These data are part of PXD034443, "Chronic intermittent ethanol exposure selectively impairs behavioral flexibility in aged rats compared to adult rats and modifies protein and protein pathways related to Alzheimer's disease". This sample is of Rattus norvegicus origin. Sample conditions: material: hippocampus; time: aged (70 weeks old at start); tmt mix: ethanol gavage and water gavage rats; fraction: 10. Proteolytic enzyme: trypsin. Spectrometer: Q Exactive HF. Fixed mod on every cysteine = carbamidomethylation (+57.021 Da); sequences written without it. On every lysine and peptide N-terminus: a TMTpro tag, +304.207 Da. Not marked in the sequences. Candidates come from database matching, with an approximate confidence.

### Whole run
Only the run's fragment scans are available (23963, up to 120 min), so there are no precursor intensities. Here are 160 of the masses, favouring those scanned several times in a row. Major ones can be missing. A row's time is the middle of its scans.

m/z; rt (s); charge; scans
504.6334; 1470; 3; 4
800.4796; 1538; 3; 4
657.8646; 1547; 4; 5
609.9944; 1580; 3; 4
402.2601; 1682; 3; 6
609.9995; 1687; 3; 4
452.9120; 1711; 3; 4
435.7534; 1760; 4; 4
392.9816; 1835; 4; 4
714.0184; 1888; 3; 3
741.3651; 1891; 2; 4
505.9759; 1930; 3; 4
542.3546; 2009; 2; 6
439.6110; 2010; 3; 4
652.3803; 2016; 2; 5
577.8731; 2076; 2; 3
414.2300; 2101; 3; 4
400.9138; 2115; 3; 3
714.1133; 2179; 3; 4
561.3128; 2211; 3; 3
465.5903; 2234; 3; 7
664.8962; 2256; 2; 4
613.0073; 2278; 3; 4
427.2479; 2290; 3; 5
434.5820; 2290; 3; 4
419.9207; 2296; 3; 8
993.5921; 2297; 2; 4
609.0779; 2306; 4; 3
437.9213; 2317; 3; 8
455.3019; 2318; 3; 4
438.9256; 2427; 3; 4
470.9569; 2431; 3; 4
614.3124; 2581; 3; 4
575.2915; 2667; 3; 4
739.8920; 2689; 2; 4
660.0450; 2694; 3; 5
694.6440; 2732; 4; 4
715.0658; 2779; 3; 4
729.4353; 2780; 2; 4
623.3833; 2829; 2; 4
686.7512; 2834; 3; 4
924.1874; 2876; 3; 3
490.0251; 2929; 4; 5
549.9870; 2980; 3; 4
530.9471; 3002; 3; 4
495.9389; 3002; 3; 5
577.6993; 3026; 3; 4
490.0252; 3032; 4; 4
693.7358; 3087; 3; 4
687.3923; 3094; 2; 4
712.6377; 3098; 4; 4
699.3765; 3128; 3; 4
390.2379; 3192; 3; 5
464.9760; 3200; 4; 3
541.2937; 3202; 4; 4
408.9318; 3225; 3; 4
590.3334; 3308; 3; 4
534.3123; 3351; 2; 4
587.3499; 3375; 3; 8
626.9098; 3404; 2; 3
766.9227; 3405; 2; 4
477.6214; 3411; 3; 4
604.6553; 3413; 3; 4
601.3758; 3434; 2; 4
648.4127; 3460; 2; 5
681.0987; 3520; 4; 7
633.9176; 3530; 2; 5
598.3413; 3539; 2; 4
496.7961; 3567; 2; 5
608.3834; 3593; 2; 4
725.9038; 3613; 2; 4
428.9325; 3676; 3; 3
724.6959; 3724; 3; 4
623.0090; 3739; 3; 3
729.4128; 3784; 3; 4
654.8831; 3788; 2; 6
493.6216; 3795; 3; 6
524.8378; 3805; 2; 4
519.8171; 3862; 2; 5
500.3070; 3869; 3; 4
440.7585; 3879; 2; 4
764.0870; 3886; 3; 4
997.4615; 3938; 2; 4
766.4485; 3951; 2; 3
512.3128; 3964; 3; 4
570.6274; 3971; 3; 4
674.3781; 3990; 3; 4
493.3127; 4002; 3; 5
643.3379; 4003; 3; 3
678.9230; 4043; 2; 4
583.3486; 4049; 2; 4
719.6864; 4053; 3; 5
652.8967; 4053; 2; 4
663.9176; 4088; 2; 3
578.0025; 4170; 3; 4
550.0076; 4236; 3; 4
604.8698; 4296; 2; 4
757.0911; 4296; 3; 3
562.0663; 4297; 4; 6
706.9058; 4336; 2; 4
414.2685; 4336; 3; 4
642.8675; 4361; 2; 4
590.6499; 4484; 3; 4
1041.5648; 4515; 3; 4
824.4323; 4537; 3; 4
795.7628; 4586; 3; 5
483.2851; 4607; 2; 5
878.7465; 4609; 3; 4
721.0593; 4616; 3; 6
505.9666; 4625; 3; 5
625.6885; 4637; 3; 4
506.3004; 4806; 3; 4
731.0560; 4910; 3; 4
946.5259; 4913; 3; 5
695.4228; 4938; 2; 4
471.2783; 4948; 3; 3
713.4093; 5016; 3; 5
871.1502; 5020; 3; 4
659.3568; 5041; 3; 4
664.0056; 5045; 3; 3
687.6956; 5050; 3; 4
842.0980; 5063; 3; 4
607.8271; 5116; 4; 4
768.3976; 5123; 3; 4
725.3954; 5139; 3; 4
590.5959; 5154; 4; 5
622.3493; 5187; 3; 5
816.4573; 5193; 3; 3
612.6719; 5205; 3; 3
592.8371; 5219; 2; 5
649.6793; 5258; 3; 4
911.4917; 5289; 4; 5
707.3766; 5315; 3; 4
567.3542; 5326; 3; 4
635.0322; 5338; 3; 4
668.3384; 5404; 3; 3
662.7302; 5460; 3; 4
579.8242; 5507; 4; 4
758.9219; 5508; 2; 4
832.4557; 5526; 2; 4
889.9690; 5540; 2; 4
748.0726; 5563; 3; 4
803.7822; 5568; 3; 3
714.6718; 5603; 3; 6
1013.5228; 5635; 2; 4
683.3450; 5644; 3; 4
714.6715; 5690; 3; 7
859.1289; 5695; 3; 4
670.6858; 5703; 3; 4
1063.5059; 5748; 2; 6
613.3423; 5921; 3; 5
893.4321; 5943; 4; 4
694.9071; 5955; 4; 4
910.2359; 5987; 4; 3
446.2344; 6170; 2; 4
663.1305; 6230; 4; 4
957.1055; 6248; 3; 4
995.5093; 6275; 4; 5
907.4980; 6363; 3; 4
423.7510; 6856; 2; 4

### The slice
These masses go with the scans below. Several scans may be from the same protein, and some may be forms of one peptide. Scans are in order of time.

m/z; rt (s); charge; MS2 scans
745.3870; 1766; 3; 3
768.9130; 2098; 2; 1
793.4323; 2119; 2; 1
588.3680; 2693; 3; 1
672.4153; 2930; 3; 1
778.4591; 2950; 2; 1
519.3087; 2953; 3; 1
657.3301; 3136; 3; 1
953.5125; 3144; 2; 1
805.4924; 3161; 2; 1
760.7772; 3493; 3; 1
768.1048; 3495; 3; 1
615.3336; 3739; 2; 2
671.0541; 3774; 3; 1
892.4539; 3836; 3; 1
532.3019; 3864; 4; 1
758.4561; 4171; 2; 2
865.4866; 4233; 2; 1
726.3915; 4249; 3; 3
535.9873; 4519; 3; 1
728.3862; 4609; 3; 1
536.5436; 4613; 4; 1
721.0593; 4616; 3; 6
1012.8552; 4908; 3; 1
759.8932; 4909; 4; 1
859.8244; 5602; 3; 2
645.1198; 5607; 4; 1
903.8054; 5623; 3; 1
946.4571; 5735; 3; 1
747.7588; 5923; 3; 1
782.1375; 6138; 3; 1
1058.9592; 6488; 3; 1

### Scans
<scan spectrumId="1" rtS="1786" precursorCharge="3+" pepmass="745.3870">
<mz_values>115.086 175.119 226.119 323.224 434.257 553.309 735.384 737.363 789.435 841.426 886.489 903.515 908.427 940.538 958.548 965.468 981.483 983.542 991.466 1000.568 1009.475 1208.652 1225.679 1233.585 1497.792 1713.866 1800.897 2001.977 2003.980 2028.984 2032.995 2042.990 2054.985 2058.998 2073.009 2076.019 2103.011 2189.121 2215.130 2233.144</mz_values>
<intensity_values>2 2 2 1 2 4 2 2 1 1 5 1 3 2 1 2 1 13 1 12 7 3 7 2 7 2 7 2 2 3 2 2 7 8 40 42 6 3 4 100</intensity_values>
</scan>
Leading candidate: ESSEGGGTPQPPPRPPSPR (confident)
Peak annotations: 175.119 = y1, 434.257 = b1, 553.309 = y5, 737.363 = b4, 789.435 = y7-NH3, 841.426 = b14++, 886.489 = y8-NH3, 903.515 = y8, 908.427 = b7, 981.483 = a8, 983.542 = y9-NH3, 991.466 = b8-H2O, 1000.568 = y9, 1009.475 = b8, 1208.652 = y11-NH3, 1225.679 = y11, 1497.792 = y15, 1713.866 = y17, 1800.897 = y18

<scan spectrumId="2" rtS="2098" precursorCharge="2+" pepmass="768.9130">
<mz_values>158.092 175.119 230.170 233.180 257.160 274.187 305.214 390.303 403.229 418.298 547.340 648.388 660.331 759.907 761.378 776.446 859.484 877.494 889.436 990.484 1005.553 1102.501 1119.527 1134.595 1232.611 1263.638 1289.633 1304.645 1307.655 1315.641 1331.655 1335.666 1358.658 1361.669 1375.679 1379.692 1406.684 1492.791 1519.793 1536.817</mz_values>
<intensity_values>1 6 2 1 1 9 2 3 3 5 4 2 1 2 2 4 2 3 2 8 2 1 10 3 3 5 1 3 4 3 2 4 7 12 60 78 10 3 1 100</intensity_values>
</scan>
Leading candidate: IETQTQEEVR (confident)
Peak annotations: 158.092 = y1-NH3, 175.119 = y1, 257.160 = y2-NH3, 274.187 = y2, 305.214 = intact tag, 390.303 = a1, 403.229 = y3, 418.298 = b1, 547.340 = b2, 648.388 = b3, 660.331 = y5, 759.907 = p-H2O++, 761.378 = y6, 776.446 = b4, 859.484 = b5-H2O, 877.494 = b5, 889.436 = y7, 990.484 = y8, 1005.553 = b6, 1102.501 = y9-NH3, 1119.527 = y9, 1134.595 = b7, 1263.638 = b8, 1536.817 = p

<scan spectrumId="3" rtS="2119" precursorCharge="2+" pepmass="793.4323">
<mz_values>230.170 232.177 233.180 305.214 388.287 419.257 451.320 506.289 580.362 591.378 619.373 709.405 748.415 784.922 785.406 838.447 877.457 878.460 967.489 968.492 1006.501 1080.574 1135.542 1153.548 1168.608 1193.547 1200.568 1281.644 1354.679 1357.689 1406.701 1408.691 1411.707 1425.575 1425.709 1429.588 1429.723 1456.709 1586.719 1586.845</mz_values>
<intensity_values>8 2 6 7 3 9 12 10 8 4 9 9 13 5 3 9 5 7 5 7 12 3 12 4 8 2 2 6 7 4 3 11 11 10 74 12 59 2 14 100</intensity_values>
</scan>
Leading candidate: NSIEEEEK (confident)
Peak annotations: 305.214 = intact tag, 419.257 = b1, 451.320 = y1, 506.289 = b2, 580.362 = y2, 591.378 = a3, 619.373 = b3, 709.405 = y3, 748.415 = b4, 784.922 = p-NH3++, 838.447 = y4, 877.457 = b5, 967.489 = y5, 1006.501 = b6, 1080.574 = y6, 1135.542 = b7

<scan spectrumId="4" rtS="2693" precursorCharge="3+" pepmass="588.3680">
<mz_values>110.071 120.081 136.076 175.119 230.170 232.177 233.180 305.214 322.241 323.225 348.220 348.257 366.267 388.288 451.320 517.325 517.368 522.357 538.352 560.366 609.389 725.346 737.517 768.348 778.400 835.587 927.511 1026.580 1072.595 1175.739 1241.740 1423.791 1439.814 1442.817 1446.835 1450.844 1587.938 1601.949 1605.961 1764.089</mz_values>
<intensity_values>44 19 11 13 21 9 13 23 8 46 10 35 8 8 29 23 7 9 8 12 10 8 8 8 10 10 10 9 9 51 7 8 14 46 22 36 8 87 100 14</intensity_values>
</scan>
Leading candidate: KVFEEAK (likely); KIFDEAK (unlikely)
More than one sequence is compatible with the scan.
Peak annotations (top candidate): 120.081 = Imm-F, 305.214 = intact tag, 451.320 = y1, 522.357 = y2, 737.517 = b1, 927.511 = y5, 1026.580 = y6, 1241.740 = b5

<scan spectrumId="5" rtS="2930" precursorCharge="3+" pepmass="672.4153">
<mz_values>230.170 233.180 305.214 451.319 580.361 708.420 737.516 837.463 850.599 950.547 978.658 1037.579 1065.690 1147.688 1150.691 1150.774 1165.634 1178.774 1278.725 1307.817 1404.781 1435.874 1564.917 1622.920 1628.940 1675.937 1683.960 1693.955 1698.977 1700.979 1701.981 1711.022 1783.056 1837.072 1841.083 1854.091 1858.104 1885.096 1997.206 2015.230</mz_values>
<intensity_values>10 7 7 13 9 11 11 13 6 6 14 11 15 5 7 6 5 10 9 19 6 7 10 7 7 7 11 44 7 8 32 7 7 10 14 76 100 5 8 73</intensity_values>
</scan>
Leading candidate: KLQSLEQEK (confident)
Peak annotations: 305.214 = intact tag, 451.319 = y1, 580.361 = y2, 708.420 = y3, 737.516 = b1, 837.463 = y4, 850.599 = b2, 950.547 = y5, 978.658 = b3, 1037.579 = y6, 1065.690 = b4, 1150.774 = a5, 1165.634 = y7, 1178.774 = b5, 1278.725 = y8, 1307.817 = b6, 1435.874 = b7, 1564.917 = b8, 2015.230 = p

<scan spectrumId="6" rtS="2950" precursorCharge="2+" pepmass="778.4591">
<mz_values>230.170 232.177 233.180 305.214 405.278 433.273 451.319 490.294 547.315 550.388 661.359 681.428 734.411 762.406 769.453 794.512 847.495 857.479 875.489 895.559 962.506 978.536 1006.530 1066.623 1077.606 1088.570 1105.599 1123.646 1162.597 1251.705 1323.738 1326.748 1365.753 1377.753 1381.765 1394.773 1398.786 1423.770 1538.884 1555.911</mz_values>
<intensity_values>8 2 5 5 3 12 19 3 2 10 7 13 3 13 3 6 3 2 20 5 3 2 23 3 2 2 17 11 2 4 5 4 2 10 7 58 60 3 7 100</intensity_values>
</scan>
Leading candidate: QGGNTLMVK (confident)
Peak annotations: 305.214 = intact tag, 405.278 = a1, 433.273 = b1, 451.319 = y1, 490.294 = b2, 547.315 = b3, 550.388 = y2, 661.359 = b4, 681.428 = y3, 734.411 = a5, 762.406 = b5, 769.453 = p-H2O++, 794.512 = y4, 847.495 = a6, 857.479 = b6-H2O, 875.489 = b6, 895.559 = y5, 978.536 = a7, 1006.530 = b7, 1066.623 = y7, 1077.606 = a8, 1088.570 = b8-NH3, 1105.599 = b8, 1123.646 = y8, 1555.911 = p

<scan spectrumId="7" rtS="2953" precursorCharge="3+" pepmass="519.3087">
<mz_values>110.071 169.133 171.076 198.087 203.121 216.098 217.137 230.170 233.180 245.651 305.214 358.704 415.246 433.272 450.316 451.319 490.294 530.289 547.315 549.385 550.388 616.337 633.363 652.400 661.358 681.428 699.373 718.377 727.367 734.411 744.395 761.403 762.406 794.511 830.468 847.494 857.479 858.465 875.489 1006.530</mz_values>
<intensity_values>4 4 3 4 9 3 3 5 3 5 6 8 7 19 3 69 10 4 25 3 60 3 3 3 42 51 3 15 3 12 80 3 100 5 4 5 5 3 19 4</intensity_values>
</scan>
The same neutral mass as scan 6, in a different charge state and at about the same time. The peaks in common include that scan's b4, b5, b6, b7, y1, y2, y3 and y4.
Leading candidate: QGGNTLMVK (confident)
Peak annotations: 198.087 = internal-NT-H2O, 216.098 = internal-NT, 305.214 = intact tag, 433.272 = b1, 451.319 = y1, 490.294 = b2, 530.289 = b3-NH3, 547.315 = b3, 550.388 = y2, 633.363 = a4, 661.358 = b4, 681.428 = y3, 734.411 = a5, 744.395 = b5-H2O, 762.406 = b5, 794.511 = y4, 847.494 = a6, 857.479 = b6-H2O, 858.465 = b6-NH3, 875.489 = b6, 1006.530 = b7

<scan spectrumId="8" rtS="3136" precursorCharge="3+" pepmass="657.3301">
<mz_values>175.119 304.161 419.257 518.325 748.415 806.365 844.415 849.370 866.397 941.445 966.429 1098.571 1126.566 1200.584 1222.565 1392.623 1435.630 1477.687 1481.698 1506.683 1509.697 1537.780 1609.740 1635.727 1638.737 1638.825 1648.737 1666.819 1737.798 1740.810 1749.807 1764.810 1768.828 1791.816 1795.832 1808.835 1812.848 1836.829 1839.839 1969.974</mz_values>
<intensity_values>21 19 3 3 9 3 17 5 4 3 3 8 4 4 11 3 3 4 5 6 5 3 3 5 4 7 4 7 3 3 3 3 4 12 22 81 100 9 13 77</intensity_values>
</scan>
Leading candidate: NVTELNEPLSNEER with a sodium ion in place of a proton (+21.982 Da) (unlocalised) (probable)
Peak annotations: 175.119 = y1, 304.161 = y2, 419.257 = b1, 518.325 = b2, 748.415 = b4, 844.415 = y7, 1098.571 = a7, 1126.566 = b7, 1222.565 = y10, 1435.630 = y12-NH3, 1537.780 = b11, 1638.825 = a12, 1666.819 = b12, 1969.974 = p

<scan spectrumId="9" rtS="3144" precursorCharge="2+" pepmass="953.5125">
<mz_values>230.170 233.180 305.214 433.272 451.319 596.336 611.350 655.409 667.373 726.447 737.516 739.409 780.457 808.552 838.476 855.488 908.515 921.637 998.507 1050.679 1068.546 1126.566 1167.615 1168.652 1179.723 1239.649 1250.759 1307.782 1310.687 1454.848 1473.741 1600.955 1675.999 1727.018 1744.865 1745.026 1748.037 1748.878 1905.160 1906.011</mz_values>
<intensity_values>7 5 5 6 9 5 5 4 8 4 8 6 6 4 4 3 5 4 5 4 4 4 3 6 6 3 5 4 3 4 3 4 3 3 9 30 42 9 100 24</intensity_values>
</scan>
Leading candidate: QYALQCVQCK (confident)
Peak annotations: 305.214 = intact tag, 433.272 = b1, 451.319 = y1, 596.336 = b2, 611.350 = y2, 667.373 = b3, 739.409 = y3, 780.457 = b4, 838.476 = y4, 908.515 = b5, 998.507 = y5, 1068.546 = b6, 1126.566 = y6, 1167.615 = b7, 1239.649 = y7, 1310.687 = y8, 1473.741 = y9, 1906.011 = p

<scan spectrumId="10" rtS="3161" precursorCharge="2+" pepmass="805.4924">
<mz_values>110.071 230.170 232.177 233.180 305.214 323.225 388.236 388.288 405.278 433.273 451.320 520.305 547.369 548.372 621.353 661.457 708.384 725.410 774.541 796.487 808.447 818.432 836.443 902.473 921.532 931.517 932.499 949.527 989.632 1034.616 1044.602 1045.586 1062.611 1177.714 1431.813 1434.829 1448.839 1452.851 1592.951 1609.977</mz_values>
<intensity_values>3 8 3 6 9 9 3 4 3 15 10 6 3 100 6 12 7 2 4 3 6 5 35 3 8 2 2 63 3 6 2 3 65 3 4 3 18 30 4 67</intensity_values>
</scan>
Leading candidate: QSTSQLIPK (confident)
Peak annotations: 305.214 = intact tag, 405.278 = a1, 433.273 = b1, 451.320 = y1, 520.305 = b2, 548.372 = y2, 621.353 = b3, 661.457 = y3, 708.384 = b4, 774.541 = y4, 796.487 = p-H2O++, 808.447 = a5, 818.432 = b5-H2O, 836.443 = b5, 921.532 = a6, 931.517 = b6-H2O, 932.499 = b6-NH3, 949.527 = b6, 989.632 = y6, 1034.616 = a7, 1044.602 = b7-H2O, 1045.586 = b7-NH3, 1062.611 = b7, 1177.714 = y8, 1609.977 = p

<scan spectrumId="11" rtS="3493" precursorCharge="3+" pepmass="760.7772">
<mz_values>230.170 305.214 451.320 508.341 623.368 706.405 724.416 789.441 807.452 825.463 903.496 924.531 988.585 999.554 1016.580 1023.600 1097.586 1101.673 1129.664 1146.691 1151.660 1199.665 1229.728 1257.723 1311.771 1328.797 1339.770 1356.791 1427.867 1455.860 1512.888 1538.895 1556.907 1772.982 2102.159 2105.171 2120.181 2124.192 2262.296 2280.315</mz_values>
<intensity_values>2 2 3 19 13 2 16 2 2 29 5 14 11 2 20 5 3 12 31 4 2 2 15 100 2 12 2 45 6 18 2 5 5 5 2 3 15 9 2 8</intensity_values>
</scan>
Leading candidate: RPNSGSLIQVVTTDGK (confident)
Peak annotations: 305.214 = intact tag, 451.320 = y1, 508.341 = y2, 623.368 = y3, 706.405 = y4-H2O, 724.416 = y4, 807.452 = y5-H2O, 825.463 = y5, 903.496 = b6, 924.531 = y6, 988.585 = a7, 999.554 = b7-NH3, 1016.580 = b7, 1023.600 = y7, 1101.673 = a8, 1129.664 = b8, 1151.660 = y8, 1229.728 = a9, 1257.723 = b9, 1328.797 = a10, 1339.770 = b10-NH3, 1356.791 = b10, 1427.867 = a11, 1455.860 = b11, 1538.895 = b12-H2O, 1556.907 = b12, 1772.982 = b14, 2280.315 = p

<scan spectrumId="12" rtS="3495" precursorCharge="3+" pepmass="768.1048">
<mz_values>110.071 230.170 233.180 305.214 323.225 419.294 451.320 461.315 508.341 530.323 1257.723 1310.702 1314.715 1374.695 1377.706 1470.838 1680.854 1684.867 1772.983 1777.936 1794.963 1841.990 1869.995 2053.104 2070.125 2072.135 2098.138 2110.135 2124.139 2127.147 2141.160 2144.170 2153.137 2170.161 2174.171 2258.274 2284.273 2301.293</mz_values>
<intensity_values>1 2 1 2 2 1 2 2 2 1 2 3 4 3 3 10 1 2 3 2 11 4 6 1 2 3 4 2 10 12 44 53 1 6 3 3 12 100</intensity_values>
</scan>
Leading candidate: RPNSGSLIQVVTTDGK and a sodium ion in place of a proton (+21.982 Da), position not fixed by the fragments (possible)
Peak annotations: 305.214 = intact tag, 451.320 = y1, 461.315 = b1, 508.341 = y2, 1257.723 = b9, 1777.936 = b14-NH3, 1794.963 = b14, 1841.990 = y15

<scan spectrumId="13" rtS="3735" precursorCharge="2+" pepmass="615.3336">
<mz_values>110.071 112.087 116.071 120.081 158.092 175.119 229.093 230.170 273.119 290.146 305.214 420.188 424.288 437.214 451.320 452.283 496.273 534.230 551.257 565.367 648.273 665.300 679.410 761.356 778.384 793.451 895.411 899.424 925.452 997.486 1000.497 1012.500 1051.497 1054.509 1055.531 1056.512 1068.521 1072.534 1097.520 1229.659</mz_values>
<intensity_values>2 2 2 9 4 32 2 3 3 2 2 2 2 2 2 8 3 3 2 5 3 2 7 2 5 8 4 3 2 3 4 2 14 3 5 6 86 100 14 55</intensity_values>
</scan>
Leading candidate: FLNNFDR (confident)
Peak annotations: 112.087 = Imm-R-NH3, 120.081 = Imm-F, 158.092 = y1-NH3, 175.119 = y1, 273.119 = y2-NH3, 290.146 = y2, 305.214 = intact tag, 420.188 = y3-NH3, 424.288 = a1, 437.214 = y3, 452.283 = b1, 534.230 = y4-NH3, 551.257 = y4, 565.367 = b2, 648.273 = y5-NH3, 665.300 = y5, 679.410 = b3, 761.356 = y6-NH3, 778.384 = y6, 793.451 = b4, 1229.659 = p

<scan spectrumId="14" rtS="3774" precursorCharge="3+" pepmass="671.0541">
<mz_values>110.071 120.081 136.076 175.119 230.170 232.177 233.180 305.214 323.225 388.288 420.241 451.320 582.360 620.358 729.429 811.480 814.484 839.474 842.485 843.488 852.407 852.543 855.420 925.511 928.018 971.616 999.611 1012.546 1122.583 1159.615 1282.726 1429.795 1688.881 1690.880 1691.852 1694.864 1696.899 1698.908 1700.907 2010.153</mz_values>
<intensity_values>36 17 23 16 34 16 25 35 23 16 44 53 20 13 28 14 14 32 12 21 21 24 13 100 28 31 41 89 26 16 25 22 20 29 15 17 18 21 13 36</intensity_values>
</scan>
Leading candidate: DKFPGEFMK (confident)
Peak annotations: 120.081 = Imm-F, 305.214 = intact tag, 420.241 = b1, 451.320 = y1, 582.360 = y2, 729.429 = y3, 852.543 = b2, 971.616 = a3, 999.611 = b3, 1012.546 = y6, 1159.615 = y7, 1282.726 = b6, 1429.795 = b7

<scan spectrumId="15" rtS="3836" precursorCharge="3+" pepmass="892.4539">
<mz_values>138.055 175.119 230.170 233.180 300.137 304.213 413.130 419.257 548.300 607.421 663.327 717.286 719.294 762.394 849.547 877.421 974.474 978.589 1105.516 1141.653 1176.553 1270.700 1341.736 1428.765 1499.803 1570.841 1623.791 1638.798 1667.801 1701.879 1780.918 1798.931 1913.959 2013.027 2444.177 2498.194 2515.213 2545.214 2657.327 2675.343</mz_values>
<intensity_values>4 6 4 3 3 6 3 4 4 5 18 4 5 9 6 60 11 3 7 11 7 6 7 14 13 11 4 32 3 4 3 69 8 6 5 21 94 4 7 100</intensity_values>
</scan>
Leading candidate: NEDVDPMAASAEYELEKR (confident)
Peak annotations: 175.119 = y1, 300.137 = internal-PMA, 304.213 = y2++, 419.257 = b1, 548.300 = b2, 607.421 = y2, 663.327 = b3, 762.394 = b4, 849.547 = y4, 877.421 = b5, 974.474 = b6, 978.589 = y5, 1105.516 = b7, 1141.653 = y6, 1176.553 = b8, 1270.700 = y7, 1341.736 = y8, 1428.765 = y9, 1499.803 = y10, 1570.841 = y11, 1701.879 = y12, 1780.918 = y13-H2O, 1798.931 = y13, 1913.959 = y14, 2013.027 = y15, 2675.343 = p

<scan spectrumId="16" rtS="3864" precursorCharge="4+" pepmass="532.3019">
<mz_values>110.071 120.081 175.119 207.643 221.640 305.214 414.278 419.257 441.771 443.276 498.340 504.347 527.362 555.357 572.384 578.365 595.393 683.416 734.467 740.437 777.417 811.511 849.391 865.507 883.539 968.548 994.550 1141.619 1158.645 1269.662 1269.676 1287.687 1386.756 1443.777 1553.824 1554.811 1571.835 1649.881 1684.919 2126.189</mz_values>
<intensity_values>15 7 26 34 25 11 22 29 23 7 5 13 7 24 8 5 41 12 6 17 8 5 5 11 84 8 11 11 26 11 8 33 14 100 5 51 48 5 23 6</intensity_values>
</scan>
Leading candidate: HLQGVEFEMRPPLLR (confident)
Peak annotations: 110.071 = Imm-H, 120.081 = Imm-F, 175.119 = y1, 221.640 = b1++, 305.214 = intact tag, 414.278 = a1, 441.771 = y7++, 498.340 = y4, 527.362 = a2, 555.357 = b2, 578.365 = y5-NH3, 595.393 = y5, 683.416 = b3, 734.467 = y6-NH3, 740.437 = b4, 777.417 = y13-H2O++, 865.507 = y7-NH3, 968.548 = b6, 994.550 = y8-NH3, 1141.619 = y9-NH3, 1158.645 = y9, 1269.676 = y10-H2O, 1287.687 = y10, 1386.756 = y11, 1443.777 = y12, 1553.824 = y13-H2O, 1554.811 = y13-NH3, 1571.835 = y13, 1684.919 = y14, 2126.189 = p

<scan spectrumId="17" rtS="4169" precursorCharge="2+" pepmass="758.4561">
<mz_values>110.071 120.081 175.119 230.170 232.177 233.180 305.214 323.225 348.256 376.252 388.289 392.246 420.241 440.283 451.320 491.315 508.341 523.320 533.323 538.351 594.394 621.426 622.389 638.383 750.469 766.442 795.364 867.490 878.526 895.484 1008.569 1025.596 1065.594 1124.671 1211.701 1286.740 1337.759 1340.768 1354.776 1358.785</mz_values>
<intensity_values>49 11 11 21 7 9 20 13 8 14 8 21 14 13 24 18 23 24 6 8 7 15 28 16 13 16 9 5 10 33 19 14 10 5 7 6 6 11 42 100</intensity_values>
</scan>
Leading candidate: SVFQELGK (confident)
Peak annotations: 120.081 = Imm-F, 305.214 = intact tag, 392.246 = b1, 451.320 = y1, 491.315 = b2, 508.341 = y2, 621.426 = y3, 638.383 = b3, 750.469 = y4, 766.442 = b4, 867.490 = a5, 878.526 = y5, 895.484 = b5, 1008.569 = b6, 1025.596 = y6, 1065.594 = b7, 1124.671 = y7

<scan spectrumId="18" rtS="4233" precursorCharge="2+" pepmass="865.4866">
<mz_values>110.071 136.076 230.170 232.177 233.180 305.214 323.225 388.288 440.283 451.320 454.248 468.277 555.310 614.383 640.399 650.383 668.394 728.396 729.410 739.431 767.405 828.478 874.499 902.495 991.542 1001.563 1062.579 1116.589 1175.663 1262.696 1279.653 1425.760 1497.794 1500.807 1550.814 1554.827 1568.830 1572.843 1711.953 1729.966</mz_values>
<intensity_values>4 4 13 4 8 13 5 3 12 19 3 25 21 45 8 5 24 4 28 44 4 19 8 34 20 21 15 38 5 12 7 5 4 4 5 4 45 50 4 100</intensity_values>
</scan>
Leading candidate: YSLAYVDYK (confident)
Peak annotations: 136.076 = Imm-Y, 305.214 = intact tag, 440.283 = a1, 451.320 = y1, 468.277 = b1, 555.310 = b2, 614.383 = y2, 640.399 = a3, 650.383 = b3-H2O, 668.394 = b3, 729.410 = y3, 739.431 = b4, 828.478 = y4, 874.499 = a5, 902.495 = b5, 991.542 = y5, 1001.563 = b6, 1062.579 = y6, 1116.589 = b7, 1175.663 = y7, 1262.696 = y8, 1279.653 = b8, 1729.966 = p

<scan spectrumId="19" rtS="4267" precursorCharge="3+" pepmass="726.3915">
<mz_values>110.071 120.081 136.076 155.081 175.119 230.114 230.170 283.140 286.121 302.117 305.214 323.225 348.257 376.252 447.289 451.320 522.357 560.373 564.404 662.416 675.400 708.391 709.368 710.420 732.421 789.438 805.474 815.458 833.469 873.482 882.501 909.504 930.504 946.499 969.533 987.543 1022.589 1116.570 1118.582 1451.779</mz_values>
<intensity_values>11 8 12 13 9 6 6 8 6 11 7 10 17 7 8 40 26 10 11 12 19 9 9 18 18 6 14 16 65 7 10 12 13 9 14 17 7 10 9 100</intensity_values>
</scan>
Leading candidate: AALDGTPGM(ox)IGYGMAK (confident)
Peak annotations: 136.076 = Imm-Y, 155.081 = internal-PG, 302.117 = internal-PGM(ox), 305.214 = intact tag, 348.257 = a1, 376.252 = b1, 447.289 = b2, 451.320 = y1, 522.357 = y2, 560.373 = b3, 675.400 = b4, 710.420 = y4, 732.421 = b5, 805.474 = a6, 815.458 = b6-H2O, 833.469 = b6, 873.482 = y5, 969.533 = b8-H2O, 987.543 = b8, 1116.570 = b9-H2O

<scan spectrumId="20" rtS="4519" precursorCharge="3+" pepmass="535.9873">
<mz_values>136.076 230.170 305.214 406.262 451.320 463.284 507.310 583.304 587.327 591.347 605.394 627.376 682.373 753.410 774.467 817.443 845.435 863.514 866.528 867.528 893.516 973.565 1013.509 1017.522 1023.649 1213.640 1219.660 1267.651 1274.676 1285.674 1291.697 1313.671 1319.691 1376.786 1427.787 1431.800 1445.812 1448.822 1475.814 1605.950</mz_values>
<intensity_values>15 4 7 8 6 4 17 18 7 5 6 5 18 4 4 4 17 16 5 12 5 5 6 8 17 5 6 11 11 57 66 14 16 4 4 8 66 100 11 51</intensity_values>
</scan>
Leading candidate: unassigned

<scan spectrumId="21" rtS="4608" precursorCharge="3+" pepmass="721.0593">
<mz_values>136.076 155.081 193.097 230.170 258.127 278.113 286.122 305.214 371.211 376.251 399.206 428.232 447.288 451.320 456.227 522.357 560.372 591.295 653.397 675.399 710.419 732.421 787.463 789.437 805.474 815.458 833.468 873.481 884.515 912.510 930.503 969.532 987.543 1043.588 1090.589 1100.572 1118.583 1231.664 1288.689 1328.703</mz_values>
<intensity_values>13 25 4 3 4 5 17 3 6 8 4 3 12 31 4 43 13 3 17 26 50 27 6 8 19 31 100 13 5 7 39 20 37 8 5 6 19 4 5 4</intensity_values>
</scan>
Relative to scan 19, this peptide measures about 16.00 Da lighter. Recurring here: scan 19's b4, b5, b6, b8, y1, y2, y4 and y5.
Leading candidate: AALDGTPGMIGYGMAK (confident)
Peak annotations: 136.076 = Imm-Y, 155.081 = internal-PG, 278.113 = internal-GYG, 286.122 = internal-PGM, 305.214 = intact tag, 376.251 = b1, 399.206 = internal-PGMI, 447.288 = b2, 451.320 = y1, 456.227 = internal-PGMIG, 522.357 = y2, 560.372 = b3, 653.397 = y3, 675.399 = b4, 710.419 = y4, 732.421 = b5, 805.474 = a6, 815.458 = b6-H2O, 833.468 = b6, 873.481 = y5, 912.510 = b7-H2O, 930.503 = y6, 969.532 = b8-H2O, 987.543 = b8, 1043.588 = y7, 1090.589 = a9, 1100.572 = b9-H2O, 1118.583 = b9, 1231.664 = b10, 1288.689 = b11, 1328.703 = y10

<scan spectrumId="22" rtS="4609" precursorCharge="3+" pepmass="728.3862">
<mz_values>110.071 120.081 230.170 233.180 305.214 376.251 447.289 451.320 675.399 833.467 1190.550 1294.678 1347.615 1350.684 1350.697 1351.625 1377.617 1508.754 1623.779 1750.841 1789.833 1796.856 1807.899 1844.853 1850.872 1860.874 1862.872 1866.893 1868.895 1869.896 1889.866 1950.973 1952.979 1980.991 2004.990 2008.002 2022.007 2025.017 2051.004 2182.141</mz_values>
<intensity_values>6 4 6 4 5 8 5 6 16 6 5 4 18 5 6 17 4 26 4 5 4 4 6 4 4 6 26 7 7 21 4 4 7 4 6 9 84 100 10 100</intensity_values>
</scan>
Leading candidate: no reliable match

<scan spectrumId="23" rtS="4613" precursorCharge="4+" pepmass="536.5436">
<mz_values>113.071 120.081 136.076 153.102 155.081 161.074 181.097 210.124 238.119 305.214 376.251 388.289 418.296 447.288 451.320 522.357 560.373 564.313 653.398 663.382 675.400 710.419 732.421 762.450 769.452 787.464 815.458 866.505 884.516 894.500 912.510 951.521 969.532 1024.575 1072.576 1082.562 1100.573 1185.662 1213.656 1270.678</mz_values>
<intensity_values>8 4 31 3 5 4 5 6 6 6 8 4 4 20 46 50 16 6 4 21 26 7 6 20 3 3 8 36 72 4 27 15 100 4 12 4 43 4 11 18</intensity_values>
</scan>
Compared with scan 21, the neutral mass is about 18.01 Da lighter. Recurring here: that scan's b2, b3, b4, b5, y1, y2, y3 and y4. Shifted by that mass: that scan's b6 to 815.458, b8 to 969.532, b9 to 1100.573, b10 to 1213.656, b11 to 1270.678.
Leading candidate: AALDGT(-h2o)PGMIGYGMAK (probable)
Peak annotations: 136.076 = Imm-Y, 153.102 = internal-T(-h2o)P-CO, 155.081 = internal-PG, 181.097 = internal-T(-h2o)P, 238.119 = internal-GT(-h2o)P, 305.214 = intact tag, 376.251 = b1, 447.288 = b2, 451.320 = y1, 522.357 = y2, 560.373 = b3, 653.398 = y3, 675.400 = b4, 710.419 = y4, 732.421 = b5, 787.464 = a6, 815.458 = b6, 884.516 = a7, 894.500 = b7-H2O, 912.510 = b7, 951.521 = b8-H2O, 969.532 = b8, 1072.576 = a9, 1082.562 = b9-H2O, 1100.573 = b9, 1185.662 = a10, 1213.656 = b10, 1270.678 = b11

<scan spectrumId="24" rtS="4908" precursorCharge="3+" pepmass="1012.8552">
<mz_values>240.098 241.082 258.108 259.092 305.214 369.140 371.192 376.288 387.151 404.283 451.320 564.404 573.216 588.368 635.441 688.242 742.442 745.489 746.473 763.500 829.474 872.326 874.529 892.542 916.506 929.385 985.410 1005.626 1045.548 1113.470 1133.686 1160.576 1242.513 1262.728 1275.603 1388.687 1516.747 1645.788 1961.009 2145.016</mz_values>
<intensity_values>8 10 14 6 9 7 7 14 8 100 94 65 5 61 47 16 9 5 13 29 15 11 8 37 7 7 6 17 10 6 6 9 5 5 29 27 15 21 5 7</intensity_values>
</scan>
Leading candidate: VPSPGSSEDDLQEEEQLEQAIK (confident)
Peak annotations: 240.098 = internal-QE-H2O, 241.082 = internal-EE-H2O, 258.108 = internal-QE, 259.092 = internal-EE, 305.214 = intact tag, 369.140 = internal-QEE-H2O, 371.192 = internal-LQE, 376.288 = a1, 387.151 = internal-QEE, 404.283 = b1, 451.320 = y1, 564.404 = y2, 573.216 = internal-PGSSED, 588.368 = b3, 635.441 = y3, 742.442 = b5, 745.489 = y4-H2O, 746.473 = y4-NH3, 763.500 = y4, 829.474 = b6, 874.529 = y5-H2O, 892.542 = y5, 916.506 = b7, 1005.626 = y6, 1045.548 = b8, 1133.686 = y7, 1160.576 = b9, 1262.728 = y8, 1275.603 = b10, 1388.687 = b11, 1516.747 = b12, 1645.788 = b13, 2145.016 = b17

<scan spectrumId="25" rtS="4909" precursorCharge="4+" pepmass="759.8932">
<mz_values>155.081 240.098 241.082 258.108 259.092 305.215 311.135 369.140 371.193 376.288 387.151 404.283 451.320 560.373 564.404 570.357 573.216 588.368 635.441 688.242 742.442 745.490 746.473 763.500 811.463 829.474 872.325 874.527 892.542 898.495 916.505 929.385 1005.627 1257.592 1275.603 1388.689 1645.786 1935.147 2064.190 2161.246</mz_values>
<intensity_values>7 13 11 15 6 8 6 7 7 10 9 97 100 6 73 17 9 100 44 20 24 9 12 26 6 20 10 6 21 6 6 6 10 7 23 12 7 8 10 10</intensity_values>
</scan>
Same neutral mass as scan 24, at another charge and at about the same time. The peaks in common include scan 24's b11, b13, y1, y2, y3, y4, y5 and y6.
Leading candidate: VPSPGSSEDDLQEEEQLEQAIK (confident)
Peak annotations: 155.081 = internal-PG, 240.098 = internal-QE-H2O, 241.082 = internal-EE-H2O, 258.108 = internal-QE, 259.092 = internal-EE, 305.215 = intact tag, 369.140 = internal-QEE-H2O, 371.193 = internal-LQE, 376.288 = a1, 387.151 = internal-QEE, 404.283 = b1, 451.320 = y1, 560.373 = a3, 564.404 = y2, 570.357 = b3-H2O, 573.216 = internal-PGSSED, 588.368 = b3, 635.441 = y3, 742.442 = b5, 745.490 = y4-H2O, 746.473 = y4-NH3, 763.500 = y4, 811.463 = b6-H2O, 829.474 = b6, 874.527 = y5-H2O, 892.542 = y5, 898.495 = b7-H2O, 916.505 = b7, 1005.627 = y6, 1257.592 = b10-H2O, 1275.603 = b10, 1388.689 = b11, 1645.786 = b13

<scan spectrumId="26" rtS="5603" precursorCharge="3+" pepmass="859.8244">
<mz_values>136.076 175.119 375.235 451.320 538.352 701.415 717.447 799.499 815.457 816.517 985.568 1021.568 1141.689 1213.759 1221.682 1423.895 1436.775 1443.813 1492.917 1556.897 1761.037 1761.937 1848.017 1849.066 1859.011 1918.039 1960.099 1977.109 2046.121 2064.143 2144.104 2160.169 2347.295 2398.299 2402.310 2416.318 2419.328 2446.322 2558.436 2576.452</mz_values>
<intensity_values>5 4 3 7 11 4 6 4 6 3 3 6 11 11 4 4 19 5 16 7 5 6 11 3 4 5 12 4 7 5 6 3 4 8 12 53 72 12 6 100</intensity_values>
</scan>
Leading candidate: LLERPLDSQSIYQLIEISR (confident)
Peak annotations: 136.076 = Imm-Y, 175.119 = y1, 375.235 = y3, 799.499 = b4-NH3, 1021.568 = y8, 1141.689 = b7, 1221.682 = y10, 1436.775 = y12, 1443.813 = b10, 1556.897 = b11, 1761.937 = y15, 1848.017 = b13, 1918.039 = y16, 2160.169 = y18

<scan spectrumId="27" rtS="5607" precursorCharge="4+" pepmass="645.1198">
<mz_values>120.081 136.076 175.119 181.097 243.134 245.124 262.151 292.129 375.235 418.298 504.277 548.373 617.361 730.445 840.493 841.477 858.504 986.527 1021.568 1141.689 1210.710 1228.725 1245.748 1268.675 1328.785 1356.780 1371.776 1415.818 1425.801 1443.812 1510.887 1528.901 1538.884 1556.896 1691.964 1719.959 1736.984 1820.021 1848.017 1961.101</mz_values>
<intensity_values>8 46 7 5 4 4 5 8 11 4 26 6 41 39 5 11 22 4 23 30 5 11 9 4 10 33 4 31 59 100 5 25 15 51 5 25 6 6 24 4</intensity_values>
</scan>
Same neutral mass as scan 26, in a different charge state and at about the same time. Recurring here: scan 26's b7, b10, b11, b13, y1, y3 and y8.
Leading candidate: LLERPLDSQSIYQLIEISR (confident)
Peak annotations: 136.076 = Imm-Y, 175.119 = y1, 243.134 = internal-LE, 245.124 = y2-NH3, 262.151 = y2, 292.129 = internal-YQ, 375.235 = y3, 418.298 = b1, 504.277 = y4, 617.361 = y5, 730.445 = y6, 840.493 = y7-H2O, 841.477 = y7-NH3, 858.504 = y7, 1021.568 = y8, 1141.689 = b7, 1210.710 = b8-H2O, 1228.725 = b8, 1328.785 = a9, 1356.780 = b9, 1415.818 = a10, 1425.801 = b10-H2O, 1443.812 = b10, 1528.901 = a11, 1538.884 = b11-H2O, 1556.896 = b11, 1691.964 = a12, 1719.959 = b12, 1820.021 = a13, 1848.017 = b13, 1961.101 = b14

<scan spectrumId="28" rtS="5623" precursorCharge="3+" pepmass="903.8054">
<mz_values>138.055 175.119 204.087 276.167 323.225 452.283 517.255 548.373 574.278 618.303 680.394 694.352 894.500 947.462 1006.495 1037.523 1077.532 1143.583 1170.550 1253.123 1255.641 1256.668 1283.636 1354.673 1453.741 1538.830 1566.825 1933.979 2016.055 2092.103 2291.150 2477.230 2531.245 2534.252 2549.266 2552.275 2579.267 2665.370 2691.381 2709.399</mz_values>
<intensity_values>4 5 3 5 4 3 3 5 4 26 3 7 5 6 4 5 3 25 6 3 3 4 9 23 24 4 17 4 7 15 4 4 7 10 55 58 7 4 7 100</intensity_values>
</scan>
Leading candidate: no peptide assigned

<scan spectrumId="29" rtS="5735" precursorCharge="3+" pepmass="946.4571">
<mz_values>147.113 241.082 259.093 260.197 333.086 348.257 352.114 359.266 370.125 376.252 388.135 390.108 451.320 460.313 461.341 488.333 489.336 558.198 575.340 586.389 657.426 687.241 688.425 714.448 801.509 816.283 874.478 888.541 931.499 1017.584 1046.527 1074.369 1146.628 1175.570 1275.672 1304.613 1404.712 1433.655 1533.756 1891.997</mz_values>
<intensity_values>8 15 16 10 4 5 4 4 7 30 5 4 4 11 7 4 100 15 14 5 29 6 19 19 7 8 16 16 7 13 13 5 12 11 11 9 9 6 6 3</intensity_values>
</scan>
Leading candidate: unidentified

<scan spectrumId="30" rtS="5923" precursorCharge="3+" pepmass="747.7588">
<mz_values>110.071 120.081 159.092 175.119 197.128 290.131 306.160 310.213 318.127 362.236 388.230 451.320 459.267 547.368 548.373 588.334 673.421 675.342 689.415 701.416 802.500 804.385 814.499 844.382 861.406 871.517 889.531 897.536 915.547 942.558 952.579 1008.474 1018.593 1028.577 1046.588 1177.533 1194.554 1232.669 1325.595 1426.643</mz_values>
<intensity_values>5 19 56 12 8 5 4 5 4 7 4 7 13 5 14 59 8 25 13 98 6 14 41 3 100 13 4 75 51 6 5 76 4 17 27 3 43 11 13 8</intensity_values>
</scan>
Leading candidate: ADVVISAFGSVLDDPK (probable)
Peak annotations: 120.081 = Imm-F, 451.320 = y1, 548.373 = y2, 689.415 = b4, 802.500 = b5, 871.517 = b6-H2O, 889.531 = b6, 942.558 = b7-H2O
Likely interfering peptide: GPELLTMWFGESEANVR (3+, m/z 747.38): 175.119 = y1, 388.230 = y3, 459.267 = y4, 588.334 = b3, 675.342 = y6, 701.416 = b4, 804.385 = y7, 814.499 = b5, 861.406 = y8, 915.547 = b6, 1008.474 = y9, 1046.588 = b7, 1194.554 = y10, 1232.669 = b8, 1325.595 = y11, 1426.643 = y12

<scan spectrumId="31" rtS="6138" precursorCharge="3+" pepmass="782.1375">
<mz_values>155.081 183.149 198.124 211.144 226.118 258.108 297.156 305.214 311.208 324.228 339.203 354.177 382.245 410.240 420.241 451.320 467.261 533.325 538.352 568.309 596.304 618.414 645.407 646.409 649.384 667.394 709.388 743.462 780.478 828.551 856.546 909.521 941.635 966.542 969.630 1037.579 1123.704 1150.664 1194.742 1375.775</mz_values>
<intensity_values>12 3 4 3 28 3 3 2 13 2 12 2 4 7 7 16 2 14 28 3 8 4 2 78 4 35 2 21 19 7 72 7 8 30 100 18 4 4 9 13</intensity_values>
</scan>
Leading candidate: DLLPLLPGAIAGEIESK (confident)
Peak annotations: 155.081 = internal-PG, 183.149 = internal-LP-CO, 211.144 = internal-LP, 226.118 = internal-PGA, 258.108 = internal-AGE, 305.214 = intact tag, 324.228 = internal-LLP, 339.203 = internal-LPGA, 410.240 = internal-PGAIA, 420.241 = b1, 451.320 = y1, 467.261 = internal-PGAIAG, 533.325 = b2, 538.352 = y2, 618.414 = a3, 646.409 = b3, 649.384 = y3-H2O, 667.394 = y3, 743.462 = b4, 780.478 = y4, 828.551 = a5, 856.546 = b5, 909.521 = y5, 941.635 = a6, 966.542 = y6, 969.630 = b6, 1037.579 = y7, 1123.704 = b8, 1150.664 = y8, 1194.742 = b9, 1375.775 = y11

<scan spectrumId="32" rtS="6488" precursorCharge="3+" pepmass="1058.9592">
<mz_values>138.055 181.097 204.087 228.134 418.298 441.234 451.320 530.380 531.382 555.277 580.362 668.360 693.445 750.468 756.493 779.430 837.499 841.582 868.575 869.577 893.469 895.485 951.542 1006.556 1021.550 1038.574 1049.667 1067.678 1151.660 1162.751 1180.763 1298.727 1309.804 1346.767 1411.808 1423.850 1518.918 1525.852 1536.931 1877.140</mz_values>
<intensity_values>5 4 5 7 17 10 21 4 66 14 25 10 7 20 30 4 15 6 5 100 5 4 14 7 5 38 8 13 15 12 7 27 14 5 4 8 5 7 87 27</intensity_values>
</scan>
Leading candidate: LIPQLPTLENLLNIFISNSGIEK (confident)
Peak annotations: 228.134 = internal-NL, 418.298 = b1, 441.234 = internal-PTLE, 451.320 = y1, 531.382 = b2, 555.277 = internal-PTLEN, 580.362 = y2, 668.360 = internal-PTLENL, 693.445 = y3, 750.468 = y4, 756.493 = b4, 837.499 = y5, 841.582 = a5, 869.577 = b5, 951.542 = y6, 1021.550 = y7-NH3, 1038.574 = y7, 1049.667 = b7-H2O, 1067.678 = b7, 1151.660 = y8, 1162.751 = b8-H2O, 1180.763 = b8, 1298.727 = y9, 1309.804 = b9, 1411.808 = y10, 1423.850 = b10, 1518.918 = b11-H2O, 1525.852 = y11, 1536.931 = b11, 1877.140 = b14

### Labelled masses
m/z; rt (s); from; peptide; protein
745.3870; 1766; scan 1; ESSEGGGTPQPPPRPPSPR; Shank1
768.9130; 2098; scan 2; IETQTQEEVR; Scg2
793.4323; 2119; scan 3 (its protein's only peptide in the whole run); NSIEEEEK; Slc2a13 (rests on one peptide)
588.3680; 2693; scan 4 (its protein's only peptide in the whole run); KVFEEAK (uncertain); Rnf213, if the peptide is right (rests on one peptide)
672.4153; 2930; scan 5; KLQSLEQEK; Ppp1r9b
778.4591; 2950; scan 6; QGGNTLMVK; Shank1
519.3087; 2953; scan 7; QGGNTLMVK; Shank1
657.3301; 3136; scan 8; NVTELNEPLSNEER with a sodium ion in place of a proton (+21.982 Da) (unlocalised); Ywhag
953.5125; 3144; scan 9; QYALQCVQCK; Fhl2
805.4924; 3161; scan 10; QSTSQLIPK; Sos1
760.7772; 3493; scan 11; RPNSGSLIQVVTTDGK; Qdpr
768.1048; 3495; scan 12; RPNSGSLIQVVTTDGK + a sodium ion in place of a proton (+21.982 Da) (site open) (only a guess); Qdpr, if the peptide is right
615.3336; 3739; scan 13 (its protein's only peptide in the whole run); FLNNFDR; Gbe1 (rests on one peptide)
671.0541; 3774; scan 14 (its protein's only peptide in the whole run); DKFPGEFMK; Supt16h (rests on one peptide)
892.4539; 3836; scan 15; NEDVDPMAASAEYELEKR; Ppp1r9b
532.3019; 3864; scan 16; HLQGVEFEMRPPLLR; Shank1
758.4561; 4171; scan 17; SVFQELGK; Scg2
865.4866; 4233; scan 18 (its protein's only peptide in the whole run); YSLAYVDYK; Tomm34 (rests on one peptide)
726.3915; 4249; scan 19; AALDGTPGM(ox)IGYGMAK; Qdpr
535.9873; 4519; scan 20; unassigned; -
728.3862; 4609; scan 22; unassigned; -
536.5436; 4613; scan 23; AALDGT(-h2o)PGMIGYGMAK; Qdpr
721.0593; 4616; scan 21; AALDGTPGMIGYGMAK; Qdpr
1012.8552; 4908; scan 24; VPSPGSSEDDLQEEEQLEQAIK; Scg2
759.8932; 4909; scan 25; VPSPGSSEDDLQEEEQLEQAIK; Scg2
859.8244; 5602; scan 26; LLERPLDSQSIYQLIEISR; Scg2
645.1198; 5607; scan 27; LLERPLDSQSIYQLIEISR; Scg2
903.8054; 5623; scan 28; unassigned; -
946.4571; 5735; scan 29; unassigned; -
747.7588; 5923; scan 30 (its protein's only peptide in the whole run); ADVVISAFGSVLDDPK; Dpyd (rests on one peptide)
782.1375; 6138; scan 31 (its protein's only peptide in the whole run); DLLPLLPGAIAGEIESK; Itgb8 (rests on one peptide)
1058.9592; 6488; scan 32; LIPQLPTLENLLNIFISNSGIEK; Rragd

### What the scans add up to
- Scans 1, 6, 7 and 16: 3 peptides of SH3 and multiple ankyrin repeat domains protein 1 (Shank1, Q9WV48). These scans cover residues 744-752, 1370-1388 and 1988-2002 of its 2167 residues.
- Scans 2, 17, 24, 25, 26 and 27: 4 peptides of Secretogranin-2 (Scg2, P10362). These scans cover residues 202-209, 259-268, 340-358 and 529-550 of its 619 residues.
- Scans 5 and 15: 2 peptides of Neurabin-2 (Ppp1r9b, O35274). These scans cover residues 471-488 and 691-699 of its 817 residues.
- Scans 11, 19, 21 and 23: 2 peptides of Dihydropteridine reductase (Qdpr, P11348). These scans cover residues 136-151 and 218-233 of its 241 residues. Scan 12 may belong here too.